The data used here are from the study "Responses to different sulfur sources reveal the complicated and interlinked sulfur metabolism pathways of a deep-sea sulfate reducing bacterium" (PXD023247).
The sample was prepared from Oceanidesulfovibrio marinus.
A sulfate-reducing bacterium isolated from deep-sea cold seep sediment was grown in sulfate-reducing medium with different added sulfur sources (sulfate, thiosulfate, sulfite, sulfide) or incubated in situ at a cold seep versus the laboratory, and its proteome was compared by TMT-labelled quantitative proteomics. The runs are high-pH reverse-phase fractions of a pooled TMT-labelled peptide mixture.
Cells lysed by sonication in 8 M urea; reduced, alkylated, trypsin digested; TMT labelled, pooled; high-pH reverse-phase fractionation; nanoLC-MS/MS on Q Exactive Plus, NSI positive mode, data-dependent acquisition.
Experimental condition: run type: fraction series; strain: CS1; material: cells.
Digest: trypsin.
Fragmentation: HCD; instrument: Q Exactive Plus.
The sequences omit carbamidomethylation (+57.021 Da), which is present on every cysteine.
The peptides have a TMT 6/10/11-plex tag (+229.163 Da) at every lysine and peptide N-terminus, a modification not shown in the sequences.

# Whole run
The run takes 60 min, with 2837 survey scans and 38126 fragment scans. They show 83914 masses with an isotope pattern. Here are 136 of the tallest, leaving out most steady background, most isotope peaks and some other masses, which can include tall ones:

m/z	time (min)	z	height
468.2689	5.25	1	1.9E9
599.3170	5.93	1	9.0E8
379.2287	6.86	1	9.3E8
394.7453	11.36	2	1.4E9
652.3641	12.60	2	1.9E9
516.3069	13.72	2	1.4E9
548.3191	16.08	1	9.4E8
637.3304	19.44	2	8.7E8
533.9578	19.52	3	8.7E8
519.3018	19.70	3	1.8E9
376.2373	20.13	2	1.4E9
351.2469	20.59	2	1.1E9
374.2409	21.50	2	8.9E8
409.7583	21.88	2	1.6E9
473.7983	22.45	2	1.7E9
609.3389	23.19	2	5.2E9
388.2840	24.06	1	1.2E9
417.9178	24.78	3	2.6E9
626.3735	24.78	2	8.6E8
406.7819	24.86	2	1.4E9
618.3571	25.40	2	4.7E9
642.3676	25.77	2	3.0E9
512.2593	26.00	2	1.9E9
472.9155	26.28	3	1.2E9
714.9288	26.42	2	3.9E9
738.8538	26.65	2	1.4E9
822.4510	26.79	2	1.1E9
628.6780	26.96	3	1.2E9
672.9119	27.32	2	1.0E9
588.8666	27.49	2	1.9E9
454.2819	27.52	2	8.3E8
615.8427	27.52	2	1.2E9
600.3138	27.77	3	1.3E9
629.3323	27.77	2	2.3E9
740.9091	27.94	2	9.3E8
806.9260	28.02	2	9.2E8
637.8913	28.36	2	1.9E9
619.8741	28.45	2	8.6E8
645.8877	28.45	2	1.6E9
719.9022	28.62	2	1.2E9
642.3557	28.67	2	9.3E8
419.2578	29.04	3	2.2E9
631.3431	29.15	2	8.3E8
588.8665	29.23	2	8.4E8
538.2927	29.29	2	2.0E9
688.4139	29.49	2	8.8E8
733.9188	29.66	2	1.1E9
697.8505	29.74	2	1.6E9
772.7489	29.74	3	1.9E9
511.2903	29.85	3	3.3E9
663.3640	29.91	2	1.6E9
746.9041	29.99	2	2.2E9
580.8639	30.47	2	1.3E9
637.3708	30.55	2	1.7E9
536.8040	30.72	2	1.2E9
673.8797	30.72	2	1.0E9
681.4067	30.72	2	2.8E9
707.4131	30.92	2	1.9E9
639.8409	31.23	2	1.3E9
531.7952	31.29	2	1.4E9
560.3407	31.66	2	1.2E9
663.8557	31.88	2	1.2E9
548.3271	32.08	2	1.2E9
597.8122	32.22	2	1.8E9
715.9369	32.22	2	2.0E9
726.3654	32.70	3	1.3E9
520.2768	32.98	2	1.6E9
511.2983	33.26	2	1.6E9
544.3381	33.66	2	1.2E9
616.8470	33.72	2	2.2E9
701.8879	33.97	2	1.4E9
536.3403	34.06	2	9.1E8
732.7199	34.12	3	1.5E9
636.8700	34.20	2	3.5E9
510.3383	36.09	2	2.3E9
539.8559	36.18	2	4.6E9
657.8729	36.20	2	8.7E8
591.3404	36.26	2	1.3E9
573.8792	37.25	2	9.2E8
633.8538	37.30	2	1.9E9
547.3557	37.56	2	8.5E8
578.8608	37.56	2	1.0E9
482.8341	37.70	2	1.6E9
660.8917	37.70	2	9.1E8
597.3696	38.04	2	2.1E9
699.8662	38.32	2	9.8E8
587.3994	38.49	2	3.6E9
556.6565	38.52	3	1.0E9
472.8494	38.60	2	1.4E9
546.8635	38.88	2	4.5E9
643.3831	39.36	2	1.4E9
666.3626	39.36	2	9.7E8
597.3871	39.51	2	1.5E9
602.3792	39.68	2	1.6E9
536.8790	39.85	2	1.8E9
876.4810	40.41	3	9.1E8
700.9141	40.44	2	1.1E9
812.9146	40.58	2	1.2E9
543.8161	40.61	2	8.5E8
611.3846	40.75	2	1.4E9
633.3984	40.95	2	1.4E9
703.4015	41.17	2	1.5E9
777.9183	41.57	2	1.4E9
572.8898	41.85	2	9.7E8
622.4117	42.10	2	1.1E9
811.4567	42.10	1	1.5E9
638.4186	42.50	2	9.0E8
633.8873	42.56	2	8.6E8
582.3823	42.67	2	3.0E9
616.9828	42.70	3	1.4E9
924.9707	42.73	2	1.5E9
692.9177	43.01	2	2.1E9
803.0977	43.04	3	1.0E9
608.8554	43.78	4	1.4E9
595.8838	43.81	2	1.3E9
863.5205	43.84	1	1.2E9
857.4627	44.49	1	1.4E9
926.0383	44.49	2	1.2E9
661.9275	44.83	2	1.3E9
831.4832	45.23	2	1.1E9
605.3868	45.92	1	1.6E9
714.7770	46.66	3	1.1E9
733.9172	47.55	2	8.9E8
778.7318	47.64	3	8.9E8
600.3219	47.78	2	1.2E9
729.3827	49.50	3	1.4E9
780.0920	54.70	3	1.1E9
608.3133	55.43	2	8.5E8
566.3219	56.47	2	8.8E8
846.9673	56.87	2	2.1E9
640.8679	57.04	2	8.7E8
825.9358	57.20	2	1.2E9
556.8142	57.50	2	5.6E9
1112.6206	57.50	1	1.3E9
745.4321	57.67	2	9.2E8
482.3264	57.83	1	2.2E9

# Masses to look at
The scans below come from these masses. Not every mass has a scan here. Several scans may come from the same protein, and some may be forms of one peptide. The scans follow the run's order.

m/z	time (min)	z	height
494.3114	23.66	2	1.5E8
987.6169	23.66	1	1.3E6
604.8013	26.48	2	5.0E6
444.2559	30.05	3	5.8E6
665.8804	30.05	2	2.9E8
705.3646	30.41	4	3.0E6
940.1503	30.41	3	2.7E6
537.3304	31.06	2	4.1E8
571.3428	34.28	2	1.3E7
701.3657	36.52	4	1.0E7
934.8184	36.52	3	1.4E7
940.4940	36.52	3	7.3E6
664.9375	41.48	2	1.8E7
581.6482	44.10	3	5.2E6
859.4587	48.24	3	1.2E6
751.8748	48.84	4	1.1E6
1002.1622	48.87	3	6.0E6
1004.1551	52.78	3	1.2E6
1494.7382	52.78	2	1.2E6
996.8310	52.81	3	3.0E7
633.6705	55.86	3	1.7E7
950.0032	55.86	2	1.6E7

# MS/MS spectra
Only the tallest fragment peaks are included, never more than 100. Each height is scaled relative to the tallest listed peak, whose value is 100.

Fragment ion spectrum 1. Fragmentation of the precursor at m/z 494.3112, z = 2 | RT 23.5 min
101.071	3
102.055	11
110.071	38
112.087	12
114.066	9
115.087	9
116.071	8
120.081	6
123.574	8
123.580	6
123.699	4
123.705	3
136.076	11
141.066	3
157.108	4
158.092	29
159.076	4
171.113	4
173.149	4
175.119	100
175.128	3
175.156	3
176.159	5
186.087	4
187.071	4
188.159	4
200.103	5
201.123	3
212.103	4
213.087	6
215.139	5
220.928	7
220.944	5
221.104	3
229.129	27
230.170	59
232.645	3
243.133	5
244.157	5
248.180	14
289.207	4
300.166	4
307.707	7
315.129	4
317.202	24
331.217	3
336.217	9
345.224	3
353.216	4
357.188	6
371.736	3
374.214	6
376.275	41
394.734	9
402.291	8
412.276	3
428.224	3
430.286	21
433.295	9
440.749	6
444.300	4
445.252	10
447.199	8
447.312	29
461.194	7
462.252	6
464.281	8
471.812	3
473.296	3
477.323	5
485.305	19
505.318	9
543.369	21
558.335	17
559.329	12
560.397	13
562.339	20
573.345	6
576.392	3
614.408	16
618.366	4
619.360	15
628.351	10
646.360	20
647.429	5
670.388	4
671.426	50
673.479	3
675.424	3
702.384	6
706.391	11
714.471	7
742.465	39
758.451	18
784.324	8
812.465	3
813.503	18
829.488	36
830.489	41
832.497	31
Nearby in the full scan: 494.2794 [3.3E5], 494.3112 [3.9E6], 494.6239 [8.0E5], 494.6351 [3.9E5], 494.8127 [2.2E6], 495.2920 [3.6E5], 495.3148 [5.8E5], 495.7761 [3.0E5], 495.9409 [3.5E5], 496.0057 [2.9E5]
ID: SILAGAAR
Assignment confidence: 99%
Assignments: 175.12 is y1 +R | 374.21 is y4 +GAA | 445.25 is y5 +A | 558.34 is y6 +L | 336.22 is y7^2+ +I | 317.20 is b1 +S | 430.29 is b2 +I | 543.37 is b3 +L | 614.41 is b4 +A | 671.43 is b5 +G | 742.47 is b6 +A | 813.50 is b7 +A | 157.11 is y1-H2O | 158.09 is y1-NH3 | 229.13 is y2-NH3 | 300.17 is y3-NH3 | 357.19 is y4-NH3 | 428.22 is y5-NH3 | 412.28 is b2-H2O | 289.21 is a1 | 402.29 is a2 | 714.47 is a6 | 485.31 is p-H2O^2+ | 200.10 is int AGA | 112.09 is imm R-NH3 | 230.17 is tag ion

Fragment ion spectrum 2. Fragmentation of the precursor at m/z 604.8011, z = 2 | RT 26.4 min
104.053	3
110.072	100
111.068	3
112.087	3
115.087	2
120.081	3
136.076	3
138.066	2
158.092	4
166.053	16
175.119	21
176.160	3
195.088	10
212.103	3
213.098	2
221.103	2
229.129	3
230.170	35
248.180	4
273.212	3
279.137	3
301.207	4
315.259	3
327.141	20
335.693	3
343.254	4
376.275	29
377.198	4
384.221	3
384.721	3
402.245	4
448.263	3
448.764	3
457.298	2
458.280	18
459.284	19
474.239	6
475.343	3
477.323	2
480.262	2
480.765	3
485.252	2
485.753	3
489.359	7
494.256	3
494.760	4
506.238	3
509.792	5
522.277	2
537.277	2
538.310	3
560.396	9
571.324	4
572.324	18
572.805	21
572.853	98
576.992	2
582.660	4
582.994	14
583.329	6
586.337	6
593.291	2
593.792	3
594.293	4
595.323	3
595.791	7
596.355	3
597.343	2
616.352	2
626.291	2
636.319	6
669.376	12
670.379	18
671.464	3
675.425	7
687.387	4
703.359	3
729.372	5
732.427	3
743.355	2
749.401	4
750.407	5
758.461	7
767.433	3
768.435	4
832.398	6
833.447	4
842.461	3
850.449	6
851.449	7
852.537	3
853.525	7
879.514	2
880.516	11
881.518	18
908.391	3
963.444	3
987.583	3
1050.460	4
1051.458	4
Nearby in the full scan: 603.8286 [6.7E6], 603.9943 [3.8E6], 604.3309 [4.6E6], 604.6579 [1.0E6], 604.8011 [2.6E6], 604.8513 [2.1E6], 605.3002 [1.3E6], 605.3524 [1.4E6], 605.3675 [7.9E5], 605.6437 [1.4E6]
ID: ASWEEMAR
Assignment confidence: 90%
Assignments: 175.12 is y1 +R | 377.20 is y3 +MA | 506.24 is y4 +E | 908.39 is y7 +SWE | 301.21 is b1 +A | 703.36 is b4 +SWE | 832.40 is b5 +E | 963.44 is b6 +M | 158.09 is y1-NH3 | 229.13 is y2-NH3 | 273.21 is a1 | 595.79 is p-H2O^2+ | 104.05 is imm M | 112.09 is imm R-NH3 | 230.17 is tag ion

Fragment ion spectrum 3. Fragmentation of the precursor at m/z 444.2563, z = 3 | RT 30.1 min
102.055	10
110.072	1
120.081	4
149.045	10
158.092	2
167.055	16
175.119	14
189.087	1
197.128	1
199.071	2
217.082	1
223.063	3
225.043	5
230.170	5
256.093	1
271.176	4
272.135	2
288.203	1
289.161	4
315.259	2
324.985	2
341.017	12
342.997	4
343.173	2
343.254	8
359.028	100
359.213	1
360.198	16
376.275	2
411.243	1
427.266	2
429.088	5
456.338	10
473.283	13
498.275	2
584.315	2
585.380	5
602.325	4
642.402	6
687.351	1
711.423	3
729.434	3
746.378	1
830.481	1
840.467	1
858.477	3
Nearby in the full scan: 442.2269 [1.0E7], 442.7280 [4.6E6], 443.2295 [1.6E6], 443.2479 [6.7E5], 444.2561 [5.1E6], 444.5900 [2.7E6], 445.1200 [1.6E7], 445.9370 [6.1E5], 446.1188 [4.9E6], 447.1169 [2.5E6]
ID: ILEGSELANR
Assignment confidence: 99%
Assignments: 175.12 is y1 +R | 289.16 is y2 +N | 360.20 is y3 +A | 473.28 is y4 +L | 602.33 is y5 +E | 746.38 is y7 +GS | 343.25 is b1 +I | 456.34 is b2 +L | 585.38 is b3 +E | 642.40 is b4 +G | 729.43 is b5 +S | 858.48 is b6 +E | 158.09 is y1-NH3 | 272.14 is y2-NH3 | 343.17 is y3-NH3 | 584.32 is y5-H2O | 711.42 is b5-H2O | 840.47 is b6-H2O | 315.26 is a1 | 830.48 is a6 | 102.06 is imm E | 230.17 is tag ion

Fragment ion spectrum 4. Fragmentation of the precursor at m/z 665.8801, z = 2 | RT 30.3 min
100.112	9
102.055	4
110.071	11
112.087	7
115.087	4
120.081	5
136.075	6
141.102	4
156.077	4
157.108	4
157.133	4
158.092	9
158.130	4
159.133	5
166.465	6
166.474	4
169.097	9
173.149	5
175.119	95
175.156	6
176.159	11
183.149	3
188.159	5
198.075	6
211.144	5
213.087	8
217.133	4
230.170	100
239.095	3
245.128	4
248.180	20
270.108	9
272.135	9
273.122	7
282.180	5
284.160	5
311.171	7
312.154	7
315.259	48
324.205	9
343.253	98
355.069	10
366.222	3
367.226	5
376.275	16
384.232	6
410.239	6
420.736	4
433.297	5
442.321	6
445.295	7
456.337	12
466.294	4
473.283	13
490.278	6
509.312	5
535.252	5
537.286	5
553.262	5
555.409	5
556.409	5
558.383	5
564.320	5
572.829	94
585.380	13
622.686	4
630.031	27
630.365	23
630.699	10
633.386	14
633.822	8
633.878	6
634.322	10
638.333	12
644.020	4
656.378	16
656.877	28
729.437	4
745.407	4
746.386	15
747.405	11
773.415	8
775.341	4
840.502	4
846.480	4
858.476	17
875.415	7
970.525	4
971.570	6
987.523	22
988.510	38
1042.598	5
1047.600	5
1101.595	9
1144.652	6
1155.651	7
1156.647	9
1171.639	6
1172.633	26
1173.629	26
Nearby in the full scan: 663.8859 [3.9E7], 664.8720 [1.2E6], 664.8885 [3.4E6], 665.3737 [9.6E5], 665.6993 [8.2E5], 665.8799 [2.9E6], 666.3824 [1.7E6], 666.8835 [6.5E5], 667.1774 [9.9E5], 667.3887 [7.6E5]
The same neutral mass as scan 3, in a different charge state and at about the same time. Recurring here: scan 3's b1, b2, b3, b5, b6, y1, y4 and y7.
ID: ILEGSELANR
Assignment confidence: 99%
Assignments: 175.12 is y1 +R | 473.28 is y4 +LAN | 746.39 is y7 +GSE | 875.42 is y8 +E | 988.51 is y9 +L | 343.25 is b1 +I | 456.34 is b2 +L | 585.38 is b3 +E | 729.44 is b5 +GS | 858.48 is b6 +E | 971.57 is b7 +L | 1042.60 is b8 +A | 1156.65 is b9 +N | 157.11 is y1-H2O | 158.09 is y1-NH3 | 272.14 is y2-NH3 | 315.26 is a1 | 656.88 is p-H2O^2+ | 102.06 is imm E | 112.09 is imm R-NH3 | 230.17 is tag ion

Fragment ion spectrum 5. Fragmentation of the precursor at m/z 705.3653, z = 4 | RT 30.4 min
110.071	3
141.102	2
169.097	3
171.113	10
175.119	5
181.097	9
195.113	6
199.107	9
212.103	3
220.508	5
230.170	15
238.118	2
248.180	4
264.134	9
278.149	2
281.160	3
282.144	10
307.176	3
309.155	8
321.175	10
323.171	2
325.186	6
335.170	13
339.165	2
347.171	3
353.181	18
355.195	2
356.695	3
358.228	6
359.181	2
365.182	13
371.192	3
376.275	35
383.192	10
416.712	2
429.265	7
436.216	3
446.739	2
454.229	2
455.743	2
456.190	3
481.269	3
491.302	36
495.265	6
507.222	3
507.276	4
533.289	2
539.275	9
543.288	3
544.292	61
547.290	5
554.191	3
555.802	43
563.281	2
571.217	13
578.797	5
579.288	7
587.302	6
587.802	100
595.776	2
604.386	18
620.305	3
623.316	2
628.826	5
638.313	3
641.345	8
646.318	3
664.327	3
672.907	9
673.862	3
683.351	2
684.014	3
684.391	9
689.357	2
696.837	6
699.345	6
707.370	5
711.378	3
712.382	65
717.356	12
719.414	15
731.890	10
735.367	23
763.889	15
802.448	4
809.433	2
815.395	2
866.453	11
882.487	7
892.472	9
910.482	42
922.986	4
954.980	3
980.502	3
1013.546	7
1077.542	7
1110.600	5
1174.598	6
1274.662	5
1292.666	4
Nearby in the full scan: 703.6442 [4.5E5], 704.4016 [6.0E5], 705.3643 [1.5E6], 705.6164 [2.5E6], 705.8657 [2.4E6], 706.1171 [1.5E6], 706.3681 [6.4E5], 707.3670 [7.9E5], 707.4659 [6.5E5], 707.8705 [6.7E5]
ID: QADPAPTPPSTPPSAPPNM[Oxidation]DLDK
Assignment confidence: 99%
Assignments: 376.28 is y1 +K | 491.30 is y2 +D | 604.39 is y3 +L | 719.41 is y4 +D | 866.45 is y5 +M[Oxidation] | 1077.54 is y7 +PN | 539.28 is y7^2+ | 1174.60 is y8 +P | 587.80 is y8^2+ | 623.32 is y9^2+ +A | 763.89 is y12^2+ +PPS | 954.98 is y16^2+ | 358.23 is b1 +Q | 429.27 is b2 +A | 544.29 is b3 +D | 641.35 is b4 +P | 712.38 is b5 +A | 809.43 is b6 +P | 910.48 is b7 +T | 1292.67 is b11 | 802.45 is y5-CH4SO | 1013.55 is y7-CH4SO | 507.28 is y7-CH4SO^2+ | 1110.60 is y8-CH4SO | 555.80 is y8-CH4SO^2+ | 578.80 is y8-H2O^2+ | 579.29 is y8-NH3^2+ | 731.89 is y12-CH4SO^2+ | 922.99 is y16-CH4SO^2+ | 892.47 is b7-H2O | 1274.66 is b11-H2O | 684.39 is a5 | 882.49 is a7 | 141.10 is int PA-CO | 169.10 is int PA | 171.11 is int PT-CO | 181.10 is int PT-H2O | 195.11 is int PP | 199.11 is int PT | 212.10 is int PN | 264.13 is int PPS-H2O | 282.14 is int PPS | 309.16 is int PPN | 353.18 is int PPSA | 383.19 is int TPPS | 456.19 is int PPNM[Oxidation] | 547.29 is int PPSAPP | 571.22 is int PPNM[Oxidation]D | 230.17 is tag ion

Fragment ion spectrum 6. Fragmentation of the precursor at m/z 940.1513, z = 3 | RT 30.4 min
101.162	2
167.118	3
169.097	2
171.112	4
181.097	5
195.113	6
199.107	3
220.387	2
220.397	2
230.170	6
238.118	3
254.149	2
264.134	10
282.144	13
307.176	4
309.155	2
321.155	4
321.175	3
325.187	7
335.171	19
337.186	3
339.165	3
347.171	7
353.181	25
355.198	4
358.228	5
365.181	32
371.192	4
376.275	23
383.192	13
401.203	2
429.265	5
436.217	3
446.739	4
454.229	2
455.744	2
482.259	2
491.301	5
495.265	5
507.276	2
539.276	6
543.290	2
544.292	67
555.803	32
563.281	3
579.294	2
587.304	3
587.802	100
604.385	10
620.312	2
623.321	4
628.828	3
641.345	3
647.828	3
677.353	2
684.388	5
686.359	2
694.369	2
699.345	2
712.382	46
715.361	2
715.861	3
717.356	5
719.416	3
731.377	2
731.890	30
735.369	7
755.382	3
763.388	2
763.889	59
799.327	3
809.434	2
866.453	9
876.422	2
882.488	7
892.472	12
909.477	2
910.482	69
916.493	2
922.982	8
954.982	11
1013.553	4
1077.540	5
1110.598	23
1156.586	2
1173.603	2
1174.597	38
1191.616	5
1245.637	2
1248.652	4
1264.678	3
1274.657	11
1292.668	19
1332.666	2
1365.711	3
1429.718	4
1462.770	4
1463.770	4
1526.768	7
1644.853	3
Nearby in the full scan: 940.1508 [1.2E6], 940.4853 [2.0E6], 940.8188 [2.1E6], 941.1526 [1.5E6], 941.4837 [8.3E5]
Same neutral mass as scan 5, at another charge and at about the same time. The peaks in common include that scan's y5, y7, y7^2+, y8, y8^2+, y9^2+, y12^2+ and y16^2+.
ID: QADPAPTPPSTPPSAPPNM[Oxidation]DLDK
Assignment confidence: 99%
Assignments: 376.28 is y1 +K | 491.30 is y2 +D | 604.39 is y3 +L | 719.42 is y4 +D | 866.45 is y5 +M[Oxidation] | 1077.54 is y7 +PN | 539.28 is y7^2+ | 1174.60 is y8 +P | 587.80 is y8^2+ | 1245.64 is y9 +A | 623.32 is y9^2+ | 1332.67 is y10 +S | 1429.72 is y11 +P | 715.36 is y11^2+ | 1526.77 is y12 +P | 763.89 is y12^2+ | 954.98 is y16^2+ | 358.23 is b1 +Q | 429.27 is b2 +A | 544.29 is b3 +D | 641.35 is b4 +P | 712.38 is b5 +A | 809.43 is b6 +P | 910.48 is b7 +T | 1191.62 is b10 +PPS | 1292.67 is b11 +T | 1644.85 is b15 | 916.49 is y6-CH4SO | 507.28 is y7-CH4SO^2+ | 1110.60 is y8-CH4SO | 1156.59 is y8-H2O | 555.80 is y8-CH4SO^2+ | 579.29 is y8-NH3^2+ | 1365.71 is y11-CH4SO | 1462.77 is y12-CH4SO | 731.89 is y12-CH4SO^2+ | 755.38 is y12-NH3^2+ | 922.98 is y16-CH4SO^2+ | 694.37 is b5-H2O | 892.47 is b7-H2O | 1173.60 is b10-H2O | 1274.66 is b11-H2O | 684.39 is a5 | 882.49 is a7 | 1264.68 is a11 | 167.12 is int PP-CO | 169.10 is int PA | 171.11 is int PT-CO | 181.10 is int PT-H2O | 195.11 is int PP | 199.11 is int PT | 264.13 is int PPS-H2O | 282.14 is int PPS | 309.16 is int PPN | 353.18 is int PPSA | 383.19 is int TPPS | 230.17 is tag ion | 715.86 is y11^2+ iso1 | 1463.77 is y12-CH4SO iso1

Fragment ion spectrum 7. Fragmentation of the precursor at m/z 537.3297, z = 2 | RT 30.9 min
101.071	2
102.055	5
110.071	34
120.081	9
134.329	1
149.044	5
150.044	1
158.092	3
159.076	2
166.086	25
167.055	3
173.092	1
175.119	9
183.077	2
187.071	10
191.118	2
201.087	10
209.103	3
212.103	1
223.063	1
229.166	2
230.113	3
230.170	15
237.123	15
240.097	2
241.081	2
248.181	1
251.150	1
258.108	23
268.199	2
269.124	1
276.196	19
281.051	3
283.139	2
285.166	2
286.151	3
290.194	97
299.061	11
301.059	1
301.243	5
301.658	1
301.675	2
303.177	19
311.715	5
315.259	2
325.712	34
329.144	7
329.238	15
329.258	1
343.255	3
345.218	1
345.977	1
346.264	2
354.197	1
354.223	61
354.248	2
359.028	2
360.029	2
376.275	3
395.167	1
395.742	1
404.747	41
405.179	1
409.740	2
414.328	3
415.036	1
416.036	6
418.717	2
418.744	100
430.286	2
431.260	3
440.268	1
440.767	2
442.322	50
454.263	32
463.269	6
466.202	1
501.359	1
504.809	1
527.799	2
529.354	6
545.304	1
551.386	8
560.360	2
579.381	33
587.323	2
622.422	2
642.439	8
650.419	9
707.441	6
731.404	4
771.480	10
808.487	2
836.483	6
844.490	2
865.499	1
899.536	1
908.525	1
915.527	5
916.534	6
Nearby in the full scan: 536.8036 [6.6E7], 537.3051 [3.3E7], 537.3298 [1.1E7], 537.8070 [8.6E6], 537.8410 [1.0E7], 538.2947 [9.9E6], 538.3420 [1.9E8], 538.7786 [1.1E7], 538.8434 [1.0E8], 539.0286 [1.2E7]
ID: LSVLEQR
Assignment confidence: 90%
Assignments: 175.12 is y1 +R | 303.18 is y2 +Q | 545.30 is y4 +LE | 731.40 is y6 +SV | 343.26 is b1 +L | 430.29 is b2 +S | 529.35 is b3 +V | 642.44 is b4 +L | 771.48 is b5 +E | 899.54 is b6 +Q | 158.09 is y1-NH3 | 285.17 is y2-H2O | 286.15 is y2-NH3 | 315.26 is a1 | 501.36 is a3 | 101.07 is imm Q | 102.06 is imm E | 230.17 is tag ion

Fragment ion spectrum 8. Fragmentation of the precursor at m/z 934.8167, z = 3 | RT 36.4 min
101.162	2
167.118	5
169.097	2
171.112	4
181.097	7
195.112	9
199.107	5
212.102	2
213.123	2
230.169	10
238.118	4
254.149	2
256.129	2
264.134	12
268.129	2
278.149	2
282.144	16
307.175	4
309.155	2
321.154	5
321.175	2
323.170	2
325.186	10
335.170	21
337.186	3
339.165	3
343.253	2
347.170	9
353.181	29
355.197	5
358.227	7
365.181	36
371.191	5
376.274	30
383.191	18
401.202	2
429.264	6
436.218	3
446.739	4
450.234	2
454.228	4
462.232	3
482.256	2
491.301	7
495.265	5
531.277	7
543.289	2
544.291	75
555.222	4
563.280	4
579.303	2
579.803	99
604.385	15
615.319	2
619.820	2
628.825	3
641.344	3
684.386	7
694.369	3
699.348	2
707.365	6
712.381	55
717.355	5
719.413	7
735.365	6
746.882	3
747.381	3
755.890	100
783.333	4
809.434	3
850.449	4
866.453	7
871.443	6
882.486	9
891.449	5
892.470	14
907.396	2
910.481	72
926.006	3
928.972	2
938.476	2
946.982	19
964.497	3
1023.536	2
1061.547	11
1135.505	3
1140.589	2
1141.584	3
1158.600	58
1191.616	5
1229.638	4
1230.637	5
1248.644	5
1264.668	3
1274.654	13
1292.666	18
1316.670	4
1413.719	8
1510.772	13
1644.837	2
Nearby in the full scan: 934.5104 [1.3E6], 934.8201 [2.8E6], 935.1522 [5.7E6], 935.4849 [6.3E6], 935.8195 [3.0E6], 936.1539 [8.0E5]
Relative to scan 6, this peptide measures about 16.00 Da lighter. Shared peaks include scan 6's b7, b10, b11, b15, y1, y2, y3 and y4. Moved by the same mass, divided by the ion's charge: scan 6's y5 to 850.45, y7 to 1061.55, y7^2+ to 531.28, y8 to 1158.60, y8^2+ to 579.80.
ID: QADPAPTPPSTPPSAPPNMDLDK
Assignment confidence: 99%
Assignments: 376.27 is y1 +K | 491.30 is y2 +D | 604.39 is y3 +L | 719.41 is y4 +D | 850.45 is y5 +M | 964.50 is y6 +N | 1061.55 is y7 +P | 531.28 is y7^2+ | 1158.60 is y8 +P | 579.80 is y8^2+ | 1229.64 is y9 +A | 615.32 is y9^2+ | 1316.67 is y10 +S | 1413.72 is y11 +P | 707.37 is y11^2+ | 1510.77 is y12 +P | 755.89 is y12^2+ | 946.98 is y16^2+ | 358.23 is b1 +Q | 429.26 is b2 +A | 544.29 is b3 +D | 641.34 is b4 +P | 712.38 is b5 +A | 809.43 is b6 +P | 910.48 is b7 +T | 1191.62 is b10 +PPS | 1292.67 is b11 +T | 1644.84 is b15 | 1140.59 is y8-H2O | 746.88 is y12-H2O^2+ | 747.38 is y12-NH3^2+ | 938.48 is y16-NH3^2+ | 694.37 is b5-H2O | 892.47 is b7-H2O | 1274.65 is b11-H2O | 684.39 is a5 | 882.49 is a7 | 1264.67 is a11 | 167.12 is int PP-CO | 169.10 is int PA | 171.11 is int PT-CO | 181.10 is int PT-H2O | 195.11 is int PP | 199.11 is int PT | 212.10 is int PN | 238.12 is int PSA-H2O | 256.13 is int PSA | 264.13 is int PPS-H2O | 282.14 is int PPS | 309.16 is int PPN | 353.18 is int PPSA | 383.19 is int TPPS | 450.23 is int PPSAP | 555.22 is int PPNMD | 230.17 is tag ion | 1141.58 is y8-H2O iso1 | 1230.64 is y9 iso1

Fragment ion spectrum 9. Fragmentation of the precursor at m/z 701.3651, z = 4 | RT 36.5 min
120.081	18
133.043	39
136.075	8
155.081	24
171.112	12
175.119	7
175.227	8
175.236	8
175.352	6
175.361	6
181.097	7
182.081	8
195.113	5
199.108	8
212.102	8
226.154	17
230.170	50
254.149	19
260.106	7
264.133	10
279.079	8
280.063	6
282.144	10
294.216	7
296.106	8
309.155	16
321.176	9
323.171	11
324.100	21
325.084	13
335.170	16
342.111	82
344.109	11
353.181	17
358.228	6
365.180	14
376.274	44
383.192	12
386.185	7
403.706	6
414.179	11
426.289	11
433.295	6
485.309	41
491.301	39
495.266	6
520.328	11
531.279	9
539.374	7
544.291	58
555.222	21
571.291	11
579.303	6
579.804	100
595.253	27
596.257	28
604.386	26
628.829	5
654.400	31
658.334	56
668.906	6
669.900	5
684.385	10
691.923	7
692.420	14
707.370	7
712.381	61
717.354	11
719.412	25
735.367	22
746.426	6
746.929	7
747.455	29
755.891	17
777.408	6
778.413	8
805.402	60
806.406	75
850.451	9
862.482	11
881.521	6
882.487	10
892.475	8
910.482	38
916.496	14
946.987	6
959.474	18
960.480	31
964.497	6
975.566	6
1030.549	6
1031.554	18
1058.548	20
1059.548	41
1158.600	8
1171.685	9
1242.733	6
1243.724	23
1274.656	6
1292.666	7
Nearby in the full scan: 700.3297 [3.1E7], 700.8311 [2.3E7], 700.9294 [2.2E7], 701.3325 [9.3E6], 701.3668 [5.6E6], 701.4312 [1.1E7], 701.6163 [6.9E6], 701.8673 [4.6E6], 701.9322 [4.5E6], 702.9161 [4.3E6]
The same neutral mass as scan 8, in a different charge state and at about the same time. Recurring here: that scan's y5, y6, y7^2+, y8, y8^2+, y11^2+, y12^2+ and y16^2+.
ID: QADPAPTPPSTPPSAPPNMDLDK
Assignment confidence: 99%
Assignments: 376.27 is y1 +K | 491.30 is y2 +D | 604.39 is y3 +L | 719.41 is y4 +D | 850.45 is y5 +M | 964.50 is y6 +N | 531.28 is y7^2+ +P | 1158.60 is y8 +P | 579.80 is y8^2+ | 707.37 is y11^2+ +PSA | 755.89 is y12^2+ +P | 946.99 is y16^2+ | 358.23 is b1 +Q | 544.29 is b3 +AD | 712.38 is b5 +PA | 910.48 is b7 +PT | 1292.67 is b11 | 571.29 is y8-NH3^2+ | 892.48 is b7-H2O | 1274.66 is b11-H2O | 684.39 is a5 | 882.49 is a7 | 264.13 is int PPS-H2O | 282.14 is int PPS | 309.16 is int PPN | 353.18 is int PPSA | 383.19 is int TPPS | 555.22 is int PPNMD | 230.17 is tag ion

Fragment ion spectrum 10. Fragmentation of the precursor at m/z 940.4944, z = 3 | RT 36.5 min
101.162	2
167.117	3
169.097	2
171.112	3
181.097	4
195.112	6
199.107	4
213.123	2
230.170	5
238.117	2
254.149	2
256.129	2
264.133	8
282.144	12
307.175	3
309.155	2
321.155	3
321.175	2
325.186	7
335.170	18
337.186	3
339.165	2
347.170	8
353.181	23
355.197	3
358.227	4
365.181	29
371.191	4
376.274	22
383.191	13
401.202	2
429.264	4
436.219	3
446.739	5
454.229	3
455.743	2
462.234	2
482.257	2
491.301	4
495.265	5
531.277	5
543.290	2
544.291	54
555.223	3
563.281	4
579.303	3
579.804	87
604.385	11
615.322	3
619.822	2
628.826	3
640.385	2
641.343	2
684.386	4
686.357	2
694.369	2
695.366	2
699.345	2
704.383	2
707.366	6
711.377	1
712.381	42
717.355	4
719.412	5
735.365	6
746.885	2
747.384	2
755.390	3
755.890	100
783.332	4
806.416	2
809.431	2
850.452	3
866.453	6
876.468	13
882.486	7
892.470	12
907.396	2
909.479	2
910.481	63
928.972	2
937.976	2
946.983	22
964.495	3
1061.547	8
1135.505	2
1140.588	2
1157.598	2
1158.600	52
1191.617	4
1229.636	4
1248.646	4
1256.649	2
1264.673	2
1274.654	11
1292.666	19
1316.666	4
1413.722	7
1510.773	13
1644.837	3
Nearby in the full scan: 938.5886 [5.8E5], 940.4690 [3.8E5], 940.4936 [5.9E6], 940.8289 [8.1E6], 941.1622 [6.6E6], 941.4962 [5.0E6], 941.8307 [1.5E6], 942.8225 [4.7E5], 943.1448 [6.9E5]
ID: QADPAPTPPSTP[Oxidation]PSAPPNMDLDK with an M+1 precursor
Assignment confidence: 80%
Assignments: 376.27 is y1 +K | 491.30 is y2 +D | 604.39 is y3 +L | 719.41 is y4 +D | 850.45 is y5 +M | 964.50 is y6 +N | 1061.55 is y7 +P | 531.28 is y7^2+ | 1158.60 is y8 +P | 579.80 is y8^2+ | 1229.64 is y9 +A | 615.32 is y9^2+ | 1316.67 is y10 +S | 1413.72 is y11 +P | 707.37 is y11^2+ | 358.23 is b1 +Q | 429.26 is b2 +A | 544.29 is b3 +D | 641.34 is b4 +P | 712.38 is b5 +A | 809.43 is b6 +P | 910.48 is b7 +T | 1191.62 is b10 +PPS | 1292.67 is b11 +T | 1140.59 is y8-H2O | 694.37 is b5-H2O | 892.47 is b7-H2O | 1274.65 is b11-H2O | 684.39 is a5 | 882.49 is a7 | 1264.67 is a11 | 167.12 is int PP-CO | 169.10 is int PA | 171.11 is int PT-CO | 181.10 is int PT-H2O | 195.11 is int PP | 199.11 is int PT | 238.12 is int PSA-H2O | 256.13 is int PSA | 264.13 is int PPS-H2O | 282.14 is int PPS | 309.16 is int PPN | 353.18 is int PSAP | 383.19 is int TPPS | 555.22 is int PPNMD | 563.28 is int P[Oxidation]PSAPP | 230.17 is tag ion | 695.37 is b5-H2O iso1

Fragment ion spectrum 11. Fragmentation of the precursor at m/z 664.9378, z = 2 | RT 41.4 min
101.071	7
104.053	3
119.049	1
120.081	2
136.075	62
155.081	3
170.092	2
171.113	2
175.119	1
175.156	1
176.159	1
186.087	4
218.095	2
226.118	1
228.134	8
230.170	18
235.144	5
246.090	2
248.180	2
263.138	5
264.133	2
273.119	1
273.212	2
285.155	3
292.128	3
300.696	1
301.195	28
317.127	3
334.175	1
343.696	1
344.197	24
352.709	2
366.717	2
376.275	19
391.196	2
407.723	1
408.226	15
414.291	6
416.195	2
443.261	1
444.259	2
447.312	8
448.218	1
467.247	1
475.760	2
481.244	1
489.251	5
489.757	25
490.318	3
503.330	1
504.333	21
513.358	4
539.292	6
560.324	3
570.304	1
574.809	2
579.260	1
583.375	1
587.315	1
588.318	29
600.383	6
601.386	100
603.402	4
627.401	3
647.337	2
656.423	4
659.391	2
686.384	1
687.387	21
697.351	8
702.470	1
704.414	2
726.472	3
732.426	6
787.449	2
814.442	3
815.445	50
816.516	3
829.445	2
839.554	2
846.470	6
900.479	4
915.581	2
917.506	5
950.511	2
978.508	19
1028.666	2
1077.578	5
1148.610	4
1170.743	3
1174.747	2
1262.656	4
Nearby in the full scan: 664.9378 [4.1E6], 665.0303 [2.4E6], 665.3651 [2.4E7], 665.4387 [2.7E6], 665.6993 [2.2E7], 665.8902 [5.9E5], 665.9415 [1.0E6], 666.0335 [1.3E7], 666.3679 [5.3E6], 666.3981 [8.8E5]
ID: ALVNVLNK
Assignment confidence: 90%
Assignments: 376.28 is y1 +K | 490.32 is y2 +N | 603.40 is y3 +L | 702.47 is y4 +V | 816.52 is y5 +N | 915.58 is y6 +V | 1028.67 is y7 +L | 414.29 is b2 +AL | 513.36 is b3 +V | 627.40 is b4 +N | 726.47 is b5 +V | 839.55 is b6 +L | 273.21 is a1 | 656.42 is p-NH3^2+ | 230.17 is tag ion

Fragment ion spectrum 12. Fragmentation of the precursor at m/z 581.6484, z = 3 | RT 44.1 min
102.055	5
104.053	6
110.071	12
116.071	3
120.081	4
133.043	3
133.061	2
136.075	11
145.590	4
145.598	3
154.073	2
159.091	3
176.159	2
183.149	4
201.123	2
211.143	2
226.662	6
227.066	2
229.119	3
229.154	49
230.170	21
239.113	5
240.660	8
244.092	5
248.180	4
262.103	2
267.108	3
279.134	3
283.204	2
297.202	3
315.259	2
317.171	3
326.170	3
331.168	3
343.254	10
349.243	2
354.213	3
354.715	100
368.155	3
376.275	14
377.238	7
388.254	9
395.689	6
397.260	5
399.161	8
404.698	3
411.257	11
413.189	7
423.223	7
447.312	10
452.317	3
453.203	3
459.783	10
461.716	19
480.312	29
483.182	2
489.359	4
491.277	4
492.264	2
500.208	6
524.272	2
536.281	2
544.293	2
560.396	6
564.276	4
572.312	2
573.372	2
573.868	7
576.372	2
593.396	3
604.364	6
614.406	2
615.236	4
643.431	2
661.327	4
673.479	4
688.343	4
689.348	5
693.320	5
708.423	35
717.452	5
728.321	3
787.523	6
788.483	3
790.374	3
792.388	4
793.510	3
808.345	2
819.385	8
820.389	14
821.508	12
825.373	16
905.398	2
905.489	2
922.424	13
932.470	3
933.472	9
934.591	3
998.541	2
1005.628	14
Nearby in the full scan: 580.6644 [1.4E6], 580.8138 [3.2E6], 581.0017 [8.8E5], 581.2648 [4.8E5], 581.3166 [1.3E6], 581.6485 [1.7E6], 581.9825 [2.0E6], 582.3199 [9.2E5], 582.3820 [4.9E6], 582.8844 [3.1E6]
ID: LHIDLPPLDTHEN
Assignment confidence: 99%
Assignments: 133.06 is y1 +N | 262.10 is y2 +E | 399.16 is y3 +H | 500.21 is y4 +T | 615.24 is y5 +D | 728.32 is y6 +L | 825.37 is y7 +P | 413.19 is y7^2+ | 922.42 is y8 +P | 461.72 is y8^2+ | 343.25 is b1 +L | 480.31 is b2 +H | 240.66 is b2^2+ | 593.40 is b3 +I | 297.20 is b3^2+ | 708.42 is b4 +D | 354.72 is b4^2+ | 821.51 is b5 +L | 411.26 is b5^2+ | 459.78 is b6^2+ +P | 244.09 is y2-H2O | 483.18 is y4-NH3 | 808.35 is y7-NH3 | 905.40 is y8-NH3 | 453.20 is y8-NH3^2+ | 315.26 is a1 | 452.32 is a2 | 793.51 is a5 | 183.15 is int LP-CO | 201.12 is int ID-CO | 211.14 is int LP | 229.12 is int ID | 239.11 is int TH | 267.11 is int HE | 326.17 is int DLP | 368.16 is int THE | 423.22 is int DLPP | 524.27 is int PPLDT | 564.28 is int PLDTH | 661.33 is int PPLDTH | 693.32 is int PLDTHE | 102.06 is imm E | 110.07 is imm H | 230.17 is tag ion

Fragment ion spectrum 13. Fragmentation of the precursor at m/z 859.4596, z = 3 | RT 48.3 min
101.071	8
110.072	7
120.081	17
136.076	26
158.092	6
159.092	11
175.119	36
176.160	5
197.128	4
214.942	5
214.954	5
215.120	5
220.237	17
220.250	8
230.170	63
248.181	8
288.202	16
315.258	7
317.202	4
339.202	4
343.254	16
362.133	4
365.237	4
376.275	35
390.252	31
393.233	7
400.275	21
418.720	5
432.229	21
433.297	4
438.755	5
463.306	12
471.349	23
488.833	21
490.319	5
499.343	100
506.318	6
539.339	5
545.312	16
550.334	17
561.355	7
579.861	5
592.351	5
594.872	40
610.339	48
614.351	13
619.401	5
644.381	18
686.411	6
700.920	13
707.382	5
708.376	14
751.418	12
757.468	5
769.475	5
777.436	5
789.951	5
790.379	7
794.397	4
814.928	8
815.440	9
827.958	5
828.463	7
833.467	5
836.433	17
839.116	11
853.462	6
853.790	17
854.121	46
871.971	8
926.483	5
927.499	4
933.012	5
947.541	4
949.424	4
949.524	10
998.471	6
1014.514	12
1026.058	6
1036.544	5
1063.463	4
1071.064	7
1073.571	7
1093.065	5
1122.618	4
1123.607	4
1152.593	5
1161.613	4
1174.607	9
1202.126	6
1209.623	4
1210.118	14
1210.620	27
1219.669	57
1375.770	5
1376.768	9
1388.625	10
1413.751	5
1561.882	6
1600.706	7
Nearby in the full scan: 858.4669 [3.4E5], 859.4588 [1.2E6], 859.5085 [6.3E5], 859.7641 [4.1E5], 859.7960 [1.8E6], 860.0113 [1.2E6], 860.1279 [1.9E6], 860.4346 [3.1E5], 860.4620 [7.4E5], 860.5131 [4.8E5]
ID: YLLKPDNFESAAGFEFNR
Assignment confidence: 99%
Assignments: 175.12 is y1 +R | 998.47 is y9 | 1388.63 is y12 +NFE | 1600.71 is y14 +PD | 393.23 is b1 +Y | 506.32 is b2 +L | 619.40 is b3 +L | 488.83 is b4^2+ +K | 594.87 is b6^2+ +PD | 789.95 is b9^2+ +NFE | 833.47 is b10^2+ +S | 933.01 is b13^2+ +AAG | 1071.06 is b15^2+ +FE | 158.09 is y1-NH3 | 1561.88 is b9-NH3 | 365.24 is a1 | 853.46 is p-H2O^3+ | 853.79 is p-NH3^3+ | 120.08 is imm F | 136.08 is imm Y | 230.17 is tag ion | 854.12 is p-NH3^3+ iso1

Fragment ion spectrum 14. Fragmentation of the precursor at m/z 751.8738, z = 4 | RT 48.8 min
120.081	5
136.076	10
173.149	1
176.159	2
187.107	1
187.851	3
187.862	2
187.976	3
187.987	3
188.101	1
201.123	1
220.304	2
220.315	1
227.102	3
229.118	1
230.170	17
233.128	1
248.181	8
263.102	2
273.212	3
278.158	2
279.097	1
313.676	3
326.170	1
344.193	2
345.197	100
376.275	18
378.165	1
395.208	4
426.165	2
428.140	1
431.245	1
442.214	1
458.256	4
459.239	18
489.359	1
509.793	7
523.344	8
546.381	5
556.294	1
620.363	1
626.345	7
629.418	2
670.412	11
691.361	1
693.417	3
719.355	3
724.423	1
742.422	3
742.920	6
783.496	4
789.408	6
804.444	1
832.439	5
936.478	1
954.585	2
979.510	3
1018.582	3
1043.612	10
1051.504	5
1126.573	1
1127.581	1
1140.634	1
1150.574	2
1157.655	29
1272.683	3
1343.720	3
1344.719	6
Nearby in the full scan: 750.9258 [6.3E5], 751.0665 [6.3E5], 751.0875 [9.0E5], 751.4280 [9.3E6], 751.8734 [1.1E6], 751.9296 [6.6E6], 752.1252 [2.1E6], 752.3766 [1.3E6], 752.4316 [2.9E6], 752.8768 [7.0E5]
ID: NNPAYFDVYDIDGDGTPEVM[Oxidation]GIK
Assignment confidence: 99%
Assignments: 376.28 is y1 +K | 489.36 is y2 +I | 546.38 is y3 +G | 693.42 is y4 +M[Oxidation] | 1018.58 is y7 +PEV | 509.79 is y7^2+ | 458.26 is b2 +NN | 626.35 is b4 +PA | 789.41 is b5 +Y | 936.48 is b6 +F | 1051.50 is b7 +D | 1150.57 is b8 +V | 629.42 is y4-CH4SO | 954.59 is y7-CH4SO | 326.17 is int PEV | 378.17 is int DVY | 426.17 is int YFD | 120.08 is imm F | 136.08 is imm Y | 230.17 is tag ion

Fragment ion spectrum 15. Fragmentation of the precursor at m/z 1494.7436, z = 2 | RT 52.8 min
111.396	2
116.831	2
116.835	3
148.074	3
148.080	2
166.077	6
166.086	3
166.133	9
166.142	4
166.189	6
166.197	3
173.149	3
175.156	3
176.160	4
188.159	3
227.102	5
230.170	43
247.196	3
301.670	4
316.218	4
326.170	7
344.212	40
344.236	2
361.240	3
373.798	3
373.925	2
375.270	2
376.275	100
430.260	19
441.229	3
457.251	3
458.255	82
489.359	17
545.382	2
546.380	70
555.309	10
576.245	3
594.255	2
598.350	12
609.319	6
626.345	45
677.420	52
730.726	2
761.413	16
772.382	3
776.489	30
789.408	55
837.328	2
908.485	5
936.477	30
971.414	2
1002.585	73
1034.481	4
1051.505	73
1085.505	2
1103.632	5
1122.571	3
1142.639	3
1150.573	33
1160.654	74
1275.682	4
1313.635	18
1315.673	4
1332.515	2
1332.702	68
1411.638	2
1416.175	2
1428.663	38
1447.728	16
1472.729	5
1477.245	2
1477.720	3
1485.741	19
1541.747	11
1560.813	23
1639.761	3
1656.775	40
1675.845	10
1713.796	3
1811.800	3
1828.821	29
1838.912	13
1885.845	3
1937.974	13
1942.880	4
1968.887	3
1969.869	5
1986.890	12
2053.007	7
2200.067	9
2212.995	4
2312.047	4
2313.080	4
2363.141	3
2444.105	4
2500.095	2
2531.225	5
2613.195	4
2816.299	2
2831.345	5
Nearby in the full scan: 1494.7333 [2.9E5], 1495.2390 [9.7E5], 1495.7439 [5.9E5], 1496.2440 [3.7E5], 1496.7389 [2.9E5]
Compared with scan 14, this peptide measures about 15.99 Da lighter. Shared peaks include that scan's b4, b5, b6, b7, b8, y1, y2 and y3. Shifted by that mass: that scan's y4 to 677.42, y7 to 1002.59.
ID: NNPAYFDVYDIDGDGTPEVMGIK
Assignment confidence: 99%
Assignments: 376.28 is y1 +K | 489.36 is y2 +I | 546.38 is y3 +G | 677.42 is y4 +M | 776.49 is y5 +V | 1002.59 is y7 +PE | 1103.63 is y8 +T | 1160.65 is y9 +G | 1275.68 is y10 +D | 1332.70 is y11 +G | 1447.73 is y12 +D | 1560.81 is y13 +I | 1675.85 is y14 +D | 1838.91 is y15 +Y | 1937.97 is y16 +V | 2053.01 is y17 +D | 2200.07 is y18 +F | 2363.14 is y19 +Y | 2531.23 is y21 +PA | 344.21 is b1 +N | 458.26 is b2 +N | 555.31 is b3 +P | 626.35 is b4 +A | 789.41 is b5 +Y | 936.48 is b6 +F | 1051.51 is b7 +D | 1150.57 is b8 +V | 1313.64 is b9 +Y | 1428.66 is b10 +D | 1541.75 is b11 +I | 1656.78 is b12 +D | 1713.80 is b13 +G | 1828.82 is b14 +D | 1885.85 is b15 +G | 1986.89 is b16 +T | 2213.00 is b18 +PE | 2312.05 is b19 +V | 2500.10 is b21 +MG | 2613.20 is b22 +I | 1142.64 is y9-H2O | 1315.67 is y11-NH3 | 441.23 is b2-NH3 | 609.32 is b4-NH3 | 772.38 is b5-NH3 | 1034.48 is b7-NH3 | 1411.64 is b10-NH3 | 1639.76 is b12-NH3 | 1811.80 is b14-NH3 | 1968.89 is b16-H2O | 1969.87 is b16-NH3 | 316.22 is a1 | 430.26 is a2 | 598.35 is a4 | 761.41 is a5 | 908.49 is a6 | 1122.57 is a8 | 1485.74 is p-H2O^2+ | 227.10 is int PE | 326.17 is int PEV | 594.26 is int PAYFD | 230.17 is tag ion

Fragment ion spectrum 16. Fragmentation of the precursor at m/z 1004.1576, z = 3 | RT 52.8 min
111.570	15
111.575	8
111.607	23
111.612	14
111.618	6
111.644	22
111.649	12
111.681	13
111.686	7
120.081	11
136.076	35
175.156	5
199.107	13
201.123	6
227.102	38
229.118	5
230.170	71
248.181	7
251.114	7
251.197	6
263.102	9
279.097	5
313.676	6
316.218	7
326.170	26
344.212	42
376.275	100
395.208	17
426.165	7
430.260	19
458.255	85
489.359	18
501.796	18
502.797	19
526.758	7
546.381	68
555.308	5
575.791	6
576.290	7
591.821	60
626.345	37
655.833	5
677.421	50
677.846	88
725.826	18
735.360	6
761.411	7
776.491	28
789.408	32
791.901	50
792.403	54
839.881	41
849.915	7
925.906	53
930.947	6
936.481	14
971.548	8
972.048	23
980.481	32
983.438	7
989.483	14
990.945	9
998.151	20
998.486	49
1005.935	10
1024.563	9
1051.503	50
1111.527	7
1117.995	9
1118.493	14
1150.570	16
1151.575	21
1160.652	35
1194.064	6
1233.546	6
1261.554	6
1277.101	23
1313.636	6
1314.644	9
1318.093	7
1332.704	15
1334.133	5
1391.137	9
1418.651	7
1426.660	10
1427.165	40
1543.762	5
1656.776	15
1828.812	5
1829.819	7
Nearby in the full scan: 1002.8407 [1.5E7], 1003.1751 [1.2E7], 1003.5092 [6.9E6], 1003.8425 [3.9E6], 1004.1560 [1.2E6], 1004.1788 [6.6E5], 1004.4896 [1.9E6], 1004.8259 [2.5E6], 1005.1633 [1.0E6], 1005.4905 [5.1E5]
Compared with scan 15, the neutral mass is about 21.98 Da heavier. Recurring here: that scan's b9, b12, y1, y2, y3, y4, y5 and y9.
ID: NNPAYFDVYDIDGDGTPEVMGIK and a sodium ion in place of a proton (+21.982 Da), position not fixed by the fragments
Assignment confidence: 90%
Assignments: 376.28 is y1 +K | 489.36 is y2 +I | 546.38 is y3 +G | 677.42 is y4 +M | 776.49 is y5 +V | 501.80 is y7^2+ +PE | 1160.65 is y9 +GT | 677.85 is y11^2+ +GD[Cation:Na] | 735.36 is y12^2+ +D | 791.90 is y13^2+ +I | 930.95 is y15^2+ +YD | 980.48 is y16^2+ +V | 1111.53 is y18^2+ +FD | 1277.10 is y21^2+ +PAY | 1334.13 is y22^2+ +N | 344.21 is b1 +N | 458.26 is b2 +N | 555.31 is b3 +P | 626.35 is b4 +A | 789.41 is b5 +Y | 936.48 is b6 +F | 1051.50 is b7 +D | 1150.57 is b8 +V | 1313.64 is b9 +Y | 1656.78 is b12 +DID | 316.22 is a1 | 430.26 is a2 | 761.41 is a5 | 998.15 is p-H2O^3+ | 998.49 is p-NH3^3+ | 199.11 is int TP | 201.12 is int DI-CO | 227.10 is int PE | 229.12 is int DI | 263.10 is int FD | 279.10 is int YD | 326.17 is int PEV | 426.17 is int YFD | 120.08 is imm F | 136.08 is imm Y | 230.17 is tag ion | 792.40 is y13^2+ iso1 | 1151.58 is b8 iso1 | 1314.64 is b9 iso1

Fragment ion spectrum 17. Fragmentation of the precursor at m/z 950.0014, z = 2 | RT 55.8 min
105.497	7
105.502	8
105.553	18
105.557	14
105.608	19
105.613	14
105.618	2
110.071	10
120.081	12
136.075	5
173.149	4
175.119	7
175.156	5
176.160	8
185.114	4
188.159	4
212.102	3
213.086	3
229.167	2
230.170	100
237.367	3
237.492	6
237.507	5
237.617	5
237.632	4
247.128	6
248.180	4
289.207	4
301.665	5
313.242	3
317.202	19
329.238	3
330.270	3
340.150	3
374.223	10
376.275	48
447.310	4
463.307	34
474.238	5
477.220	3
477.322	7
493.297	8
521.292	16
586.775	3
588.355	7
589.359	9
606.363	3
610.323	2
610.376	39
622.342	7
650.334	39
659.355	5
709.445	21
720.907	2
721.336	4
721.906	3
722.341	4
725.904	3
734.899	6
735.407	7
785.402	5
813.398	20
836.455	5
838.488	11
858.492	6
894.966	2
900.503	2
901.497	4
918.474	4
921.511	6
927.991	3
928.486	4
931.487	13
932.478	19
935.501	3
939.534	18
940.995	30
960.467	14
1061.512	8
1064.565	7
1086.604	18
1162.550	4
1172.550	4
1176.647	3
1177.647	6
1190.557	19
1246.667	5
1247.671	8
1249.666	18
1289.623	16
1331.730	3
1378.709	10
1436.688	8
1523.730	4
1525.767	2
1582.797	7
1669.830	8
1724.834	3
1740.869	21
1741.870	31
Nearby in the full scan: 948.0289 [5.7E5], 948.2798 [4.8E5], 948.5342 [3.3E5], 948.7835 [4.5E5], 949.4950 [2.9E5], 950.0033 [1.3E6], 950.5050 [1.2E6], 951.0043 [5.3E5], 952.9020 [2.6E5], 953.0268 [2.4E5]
ID: SGFEYFTEVFSK
Assignment confidence: 99%
Assignments: 376.28 is y1 +K | 463.31 is y2 +S | 610.38 is y3 +F | 709.45 is y4 +V | 838.49 is y5 +E | 939.53 is y6 +T | 1086.60 is y7 +F | 1249.67 is y8 +Y | 1378.71 is y9 +E | 1525.77 is y10 +F | 1582.80 is y11 +G | 317.20 is b1 +S | 374.22 is b2 +G | 521.29 is b3 +F | 650.33 is b4 +E | 813.40 is b5 +Y | 960.47 is b6 +F | 1061.51 is b7 +T | 1190.56 is b8 +E | 1289.62 is b9 +V | 1436.69 is b10 +F | 1523.73 is b11 +S | 1172.55 is b8-H2O | 289.21 is a1 | 493.30 is a3 | 622.34 is a4 | 785.40 is a5 | 941.00 is p-H2O^2+ | 120.08 is imm F | 136.08 is imm Y | 230.17 is tag ion

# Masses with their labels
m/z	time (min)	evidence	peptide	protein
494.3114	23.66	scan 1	SILAGAAR	Uncharacterized protein (A0ABX6NA38)
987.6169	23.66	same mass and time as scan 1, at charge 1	SILAGAAR	Uncharacterized protein (A0ABX6NA38)
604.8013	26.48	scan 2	ASWEEMAR	Uncharacterized protein (A0ABX6NA38)
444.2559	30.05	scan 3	ILEGSELANR	Uncharacterized protein (A0ABX6NA38)
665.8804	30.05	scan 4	ILEGSELANR	Uncharacterized protein (A0ABX6NA38)
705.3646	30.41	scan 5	QADPAPTPPSTPPSAPPNM[Oxidation]DLDK	Uncharacterized protein (A0ABX6NA38)
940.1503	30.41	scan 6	QADPAPTPPSTPPSAPPNM[Oxidation]DLDK	Uncharacterized protein (A0ABX6NA38)
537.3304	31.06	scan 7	LSVLEQR	Uncharacterized protein (A0ABX6NA38)
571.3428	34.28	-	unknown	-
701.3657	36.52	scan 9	QADPAPTPPSTPPSAPPNMDLDK	Uncharacterized protein (A0ABX6NA38)
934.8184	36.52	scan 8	QADPAPTPPSTPPSAPPNMDLDK	Uncharacterized protein (A0ABX6NA38)
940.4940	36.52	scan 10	QADPAPTPPSTP[Oxidation]PSAPPNMDLDK with an M+1 precursor (uncertain)	Uncharacterized protein (A0ABX6NA38), if the peptide is right
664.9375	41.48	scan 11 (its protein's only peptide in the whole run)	ALVNVLNK	rfbD (rests on one peptide)
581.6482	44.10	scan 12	LHIDLPPLDTHEN	Uncharacterized protein (A0ABX6NA38)
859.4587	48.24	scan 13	YLLKPDNFESAAGFEFNR	L,D-transpeptidase catalytic domain (A0ABX6NGZ4)
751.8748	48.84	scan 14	NNPAYFDVYDIDGDGTPEVM[Oxidation]GIK	L,D-transpeptidase catalytic domain (A0ABX6NGZ4)
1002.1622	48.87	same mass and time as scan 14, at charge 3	NNPAYFDVYDIDGDGTPEVM[Oxidation]GIK	L,D-transpeptidase catalytic domain (A0ABX6NGZ4)
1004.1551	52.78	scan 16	NNPAYFDVYDIDGDGTPEVMGIK + a sodium ion in place of a proton (+21.982 Da) (site open)	L,D-transpeptidase catalytic domain (A0ABX6NGZ4)
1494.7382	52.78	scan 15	NNPAYFDVYDIDGDGTPEVMGIK	L,D-transpeptidase catalytic domain (A0ABX6NGZ4)
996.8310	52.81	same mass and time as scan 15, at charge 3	NNPAYFDVYDIDGDGTPEVMGIK	L,D-transpeptidase catalytic domain (A0ABX6NGZ4)
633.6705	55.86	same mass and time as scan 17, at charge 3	SGFEYFTEVFSK	Uncharacterized protein (A0ABX6NA38)
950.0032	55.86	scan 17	SGFEYFTEVFSK	Uncharacterized protein (A0ABX6NA38)

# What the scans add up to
- Scans 1, 2, 3, 4, 5, 6, 7, 8, 9, 12 and 17: 7 peptides of Uncharacterized protein (E8L03_00325, A0ABX6NA38). These scans cover residues 7-18, 25-32, 45-52, 360-382, 529-541 and 576-592 of its 610 residues. Scan 10 may belong here too.
- Scans 13, 14, 15 and 16: 2 peptides of L,D-transpeptidase catalytic domain (E8L03_10390, A0ABX6NGZ4). These scans cover residues 426-448 and 531-548 of its 567 residues.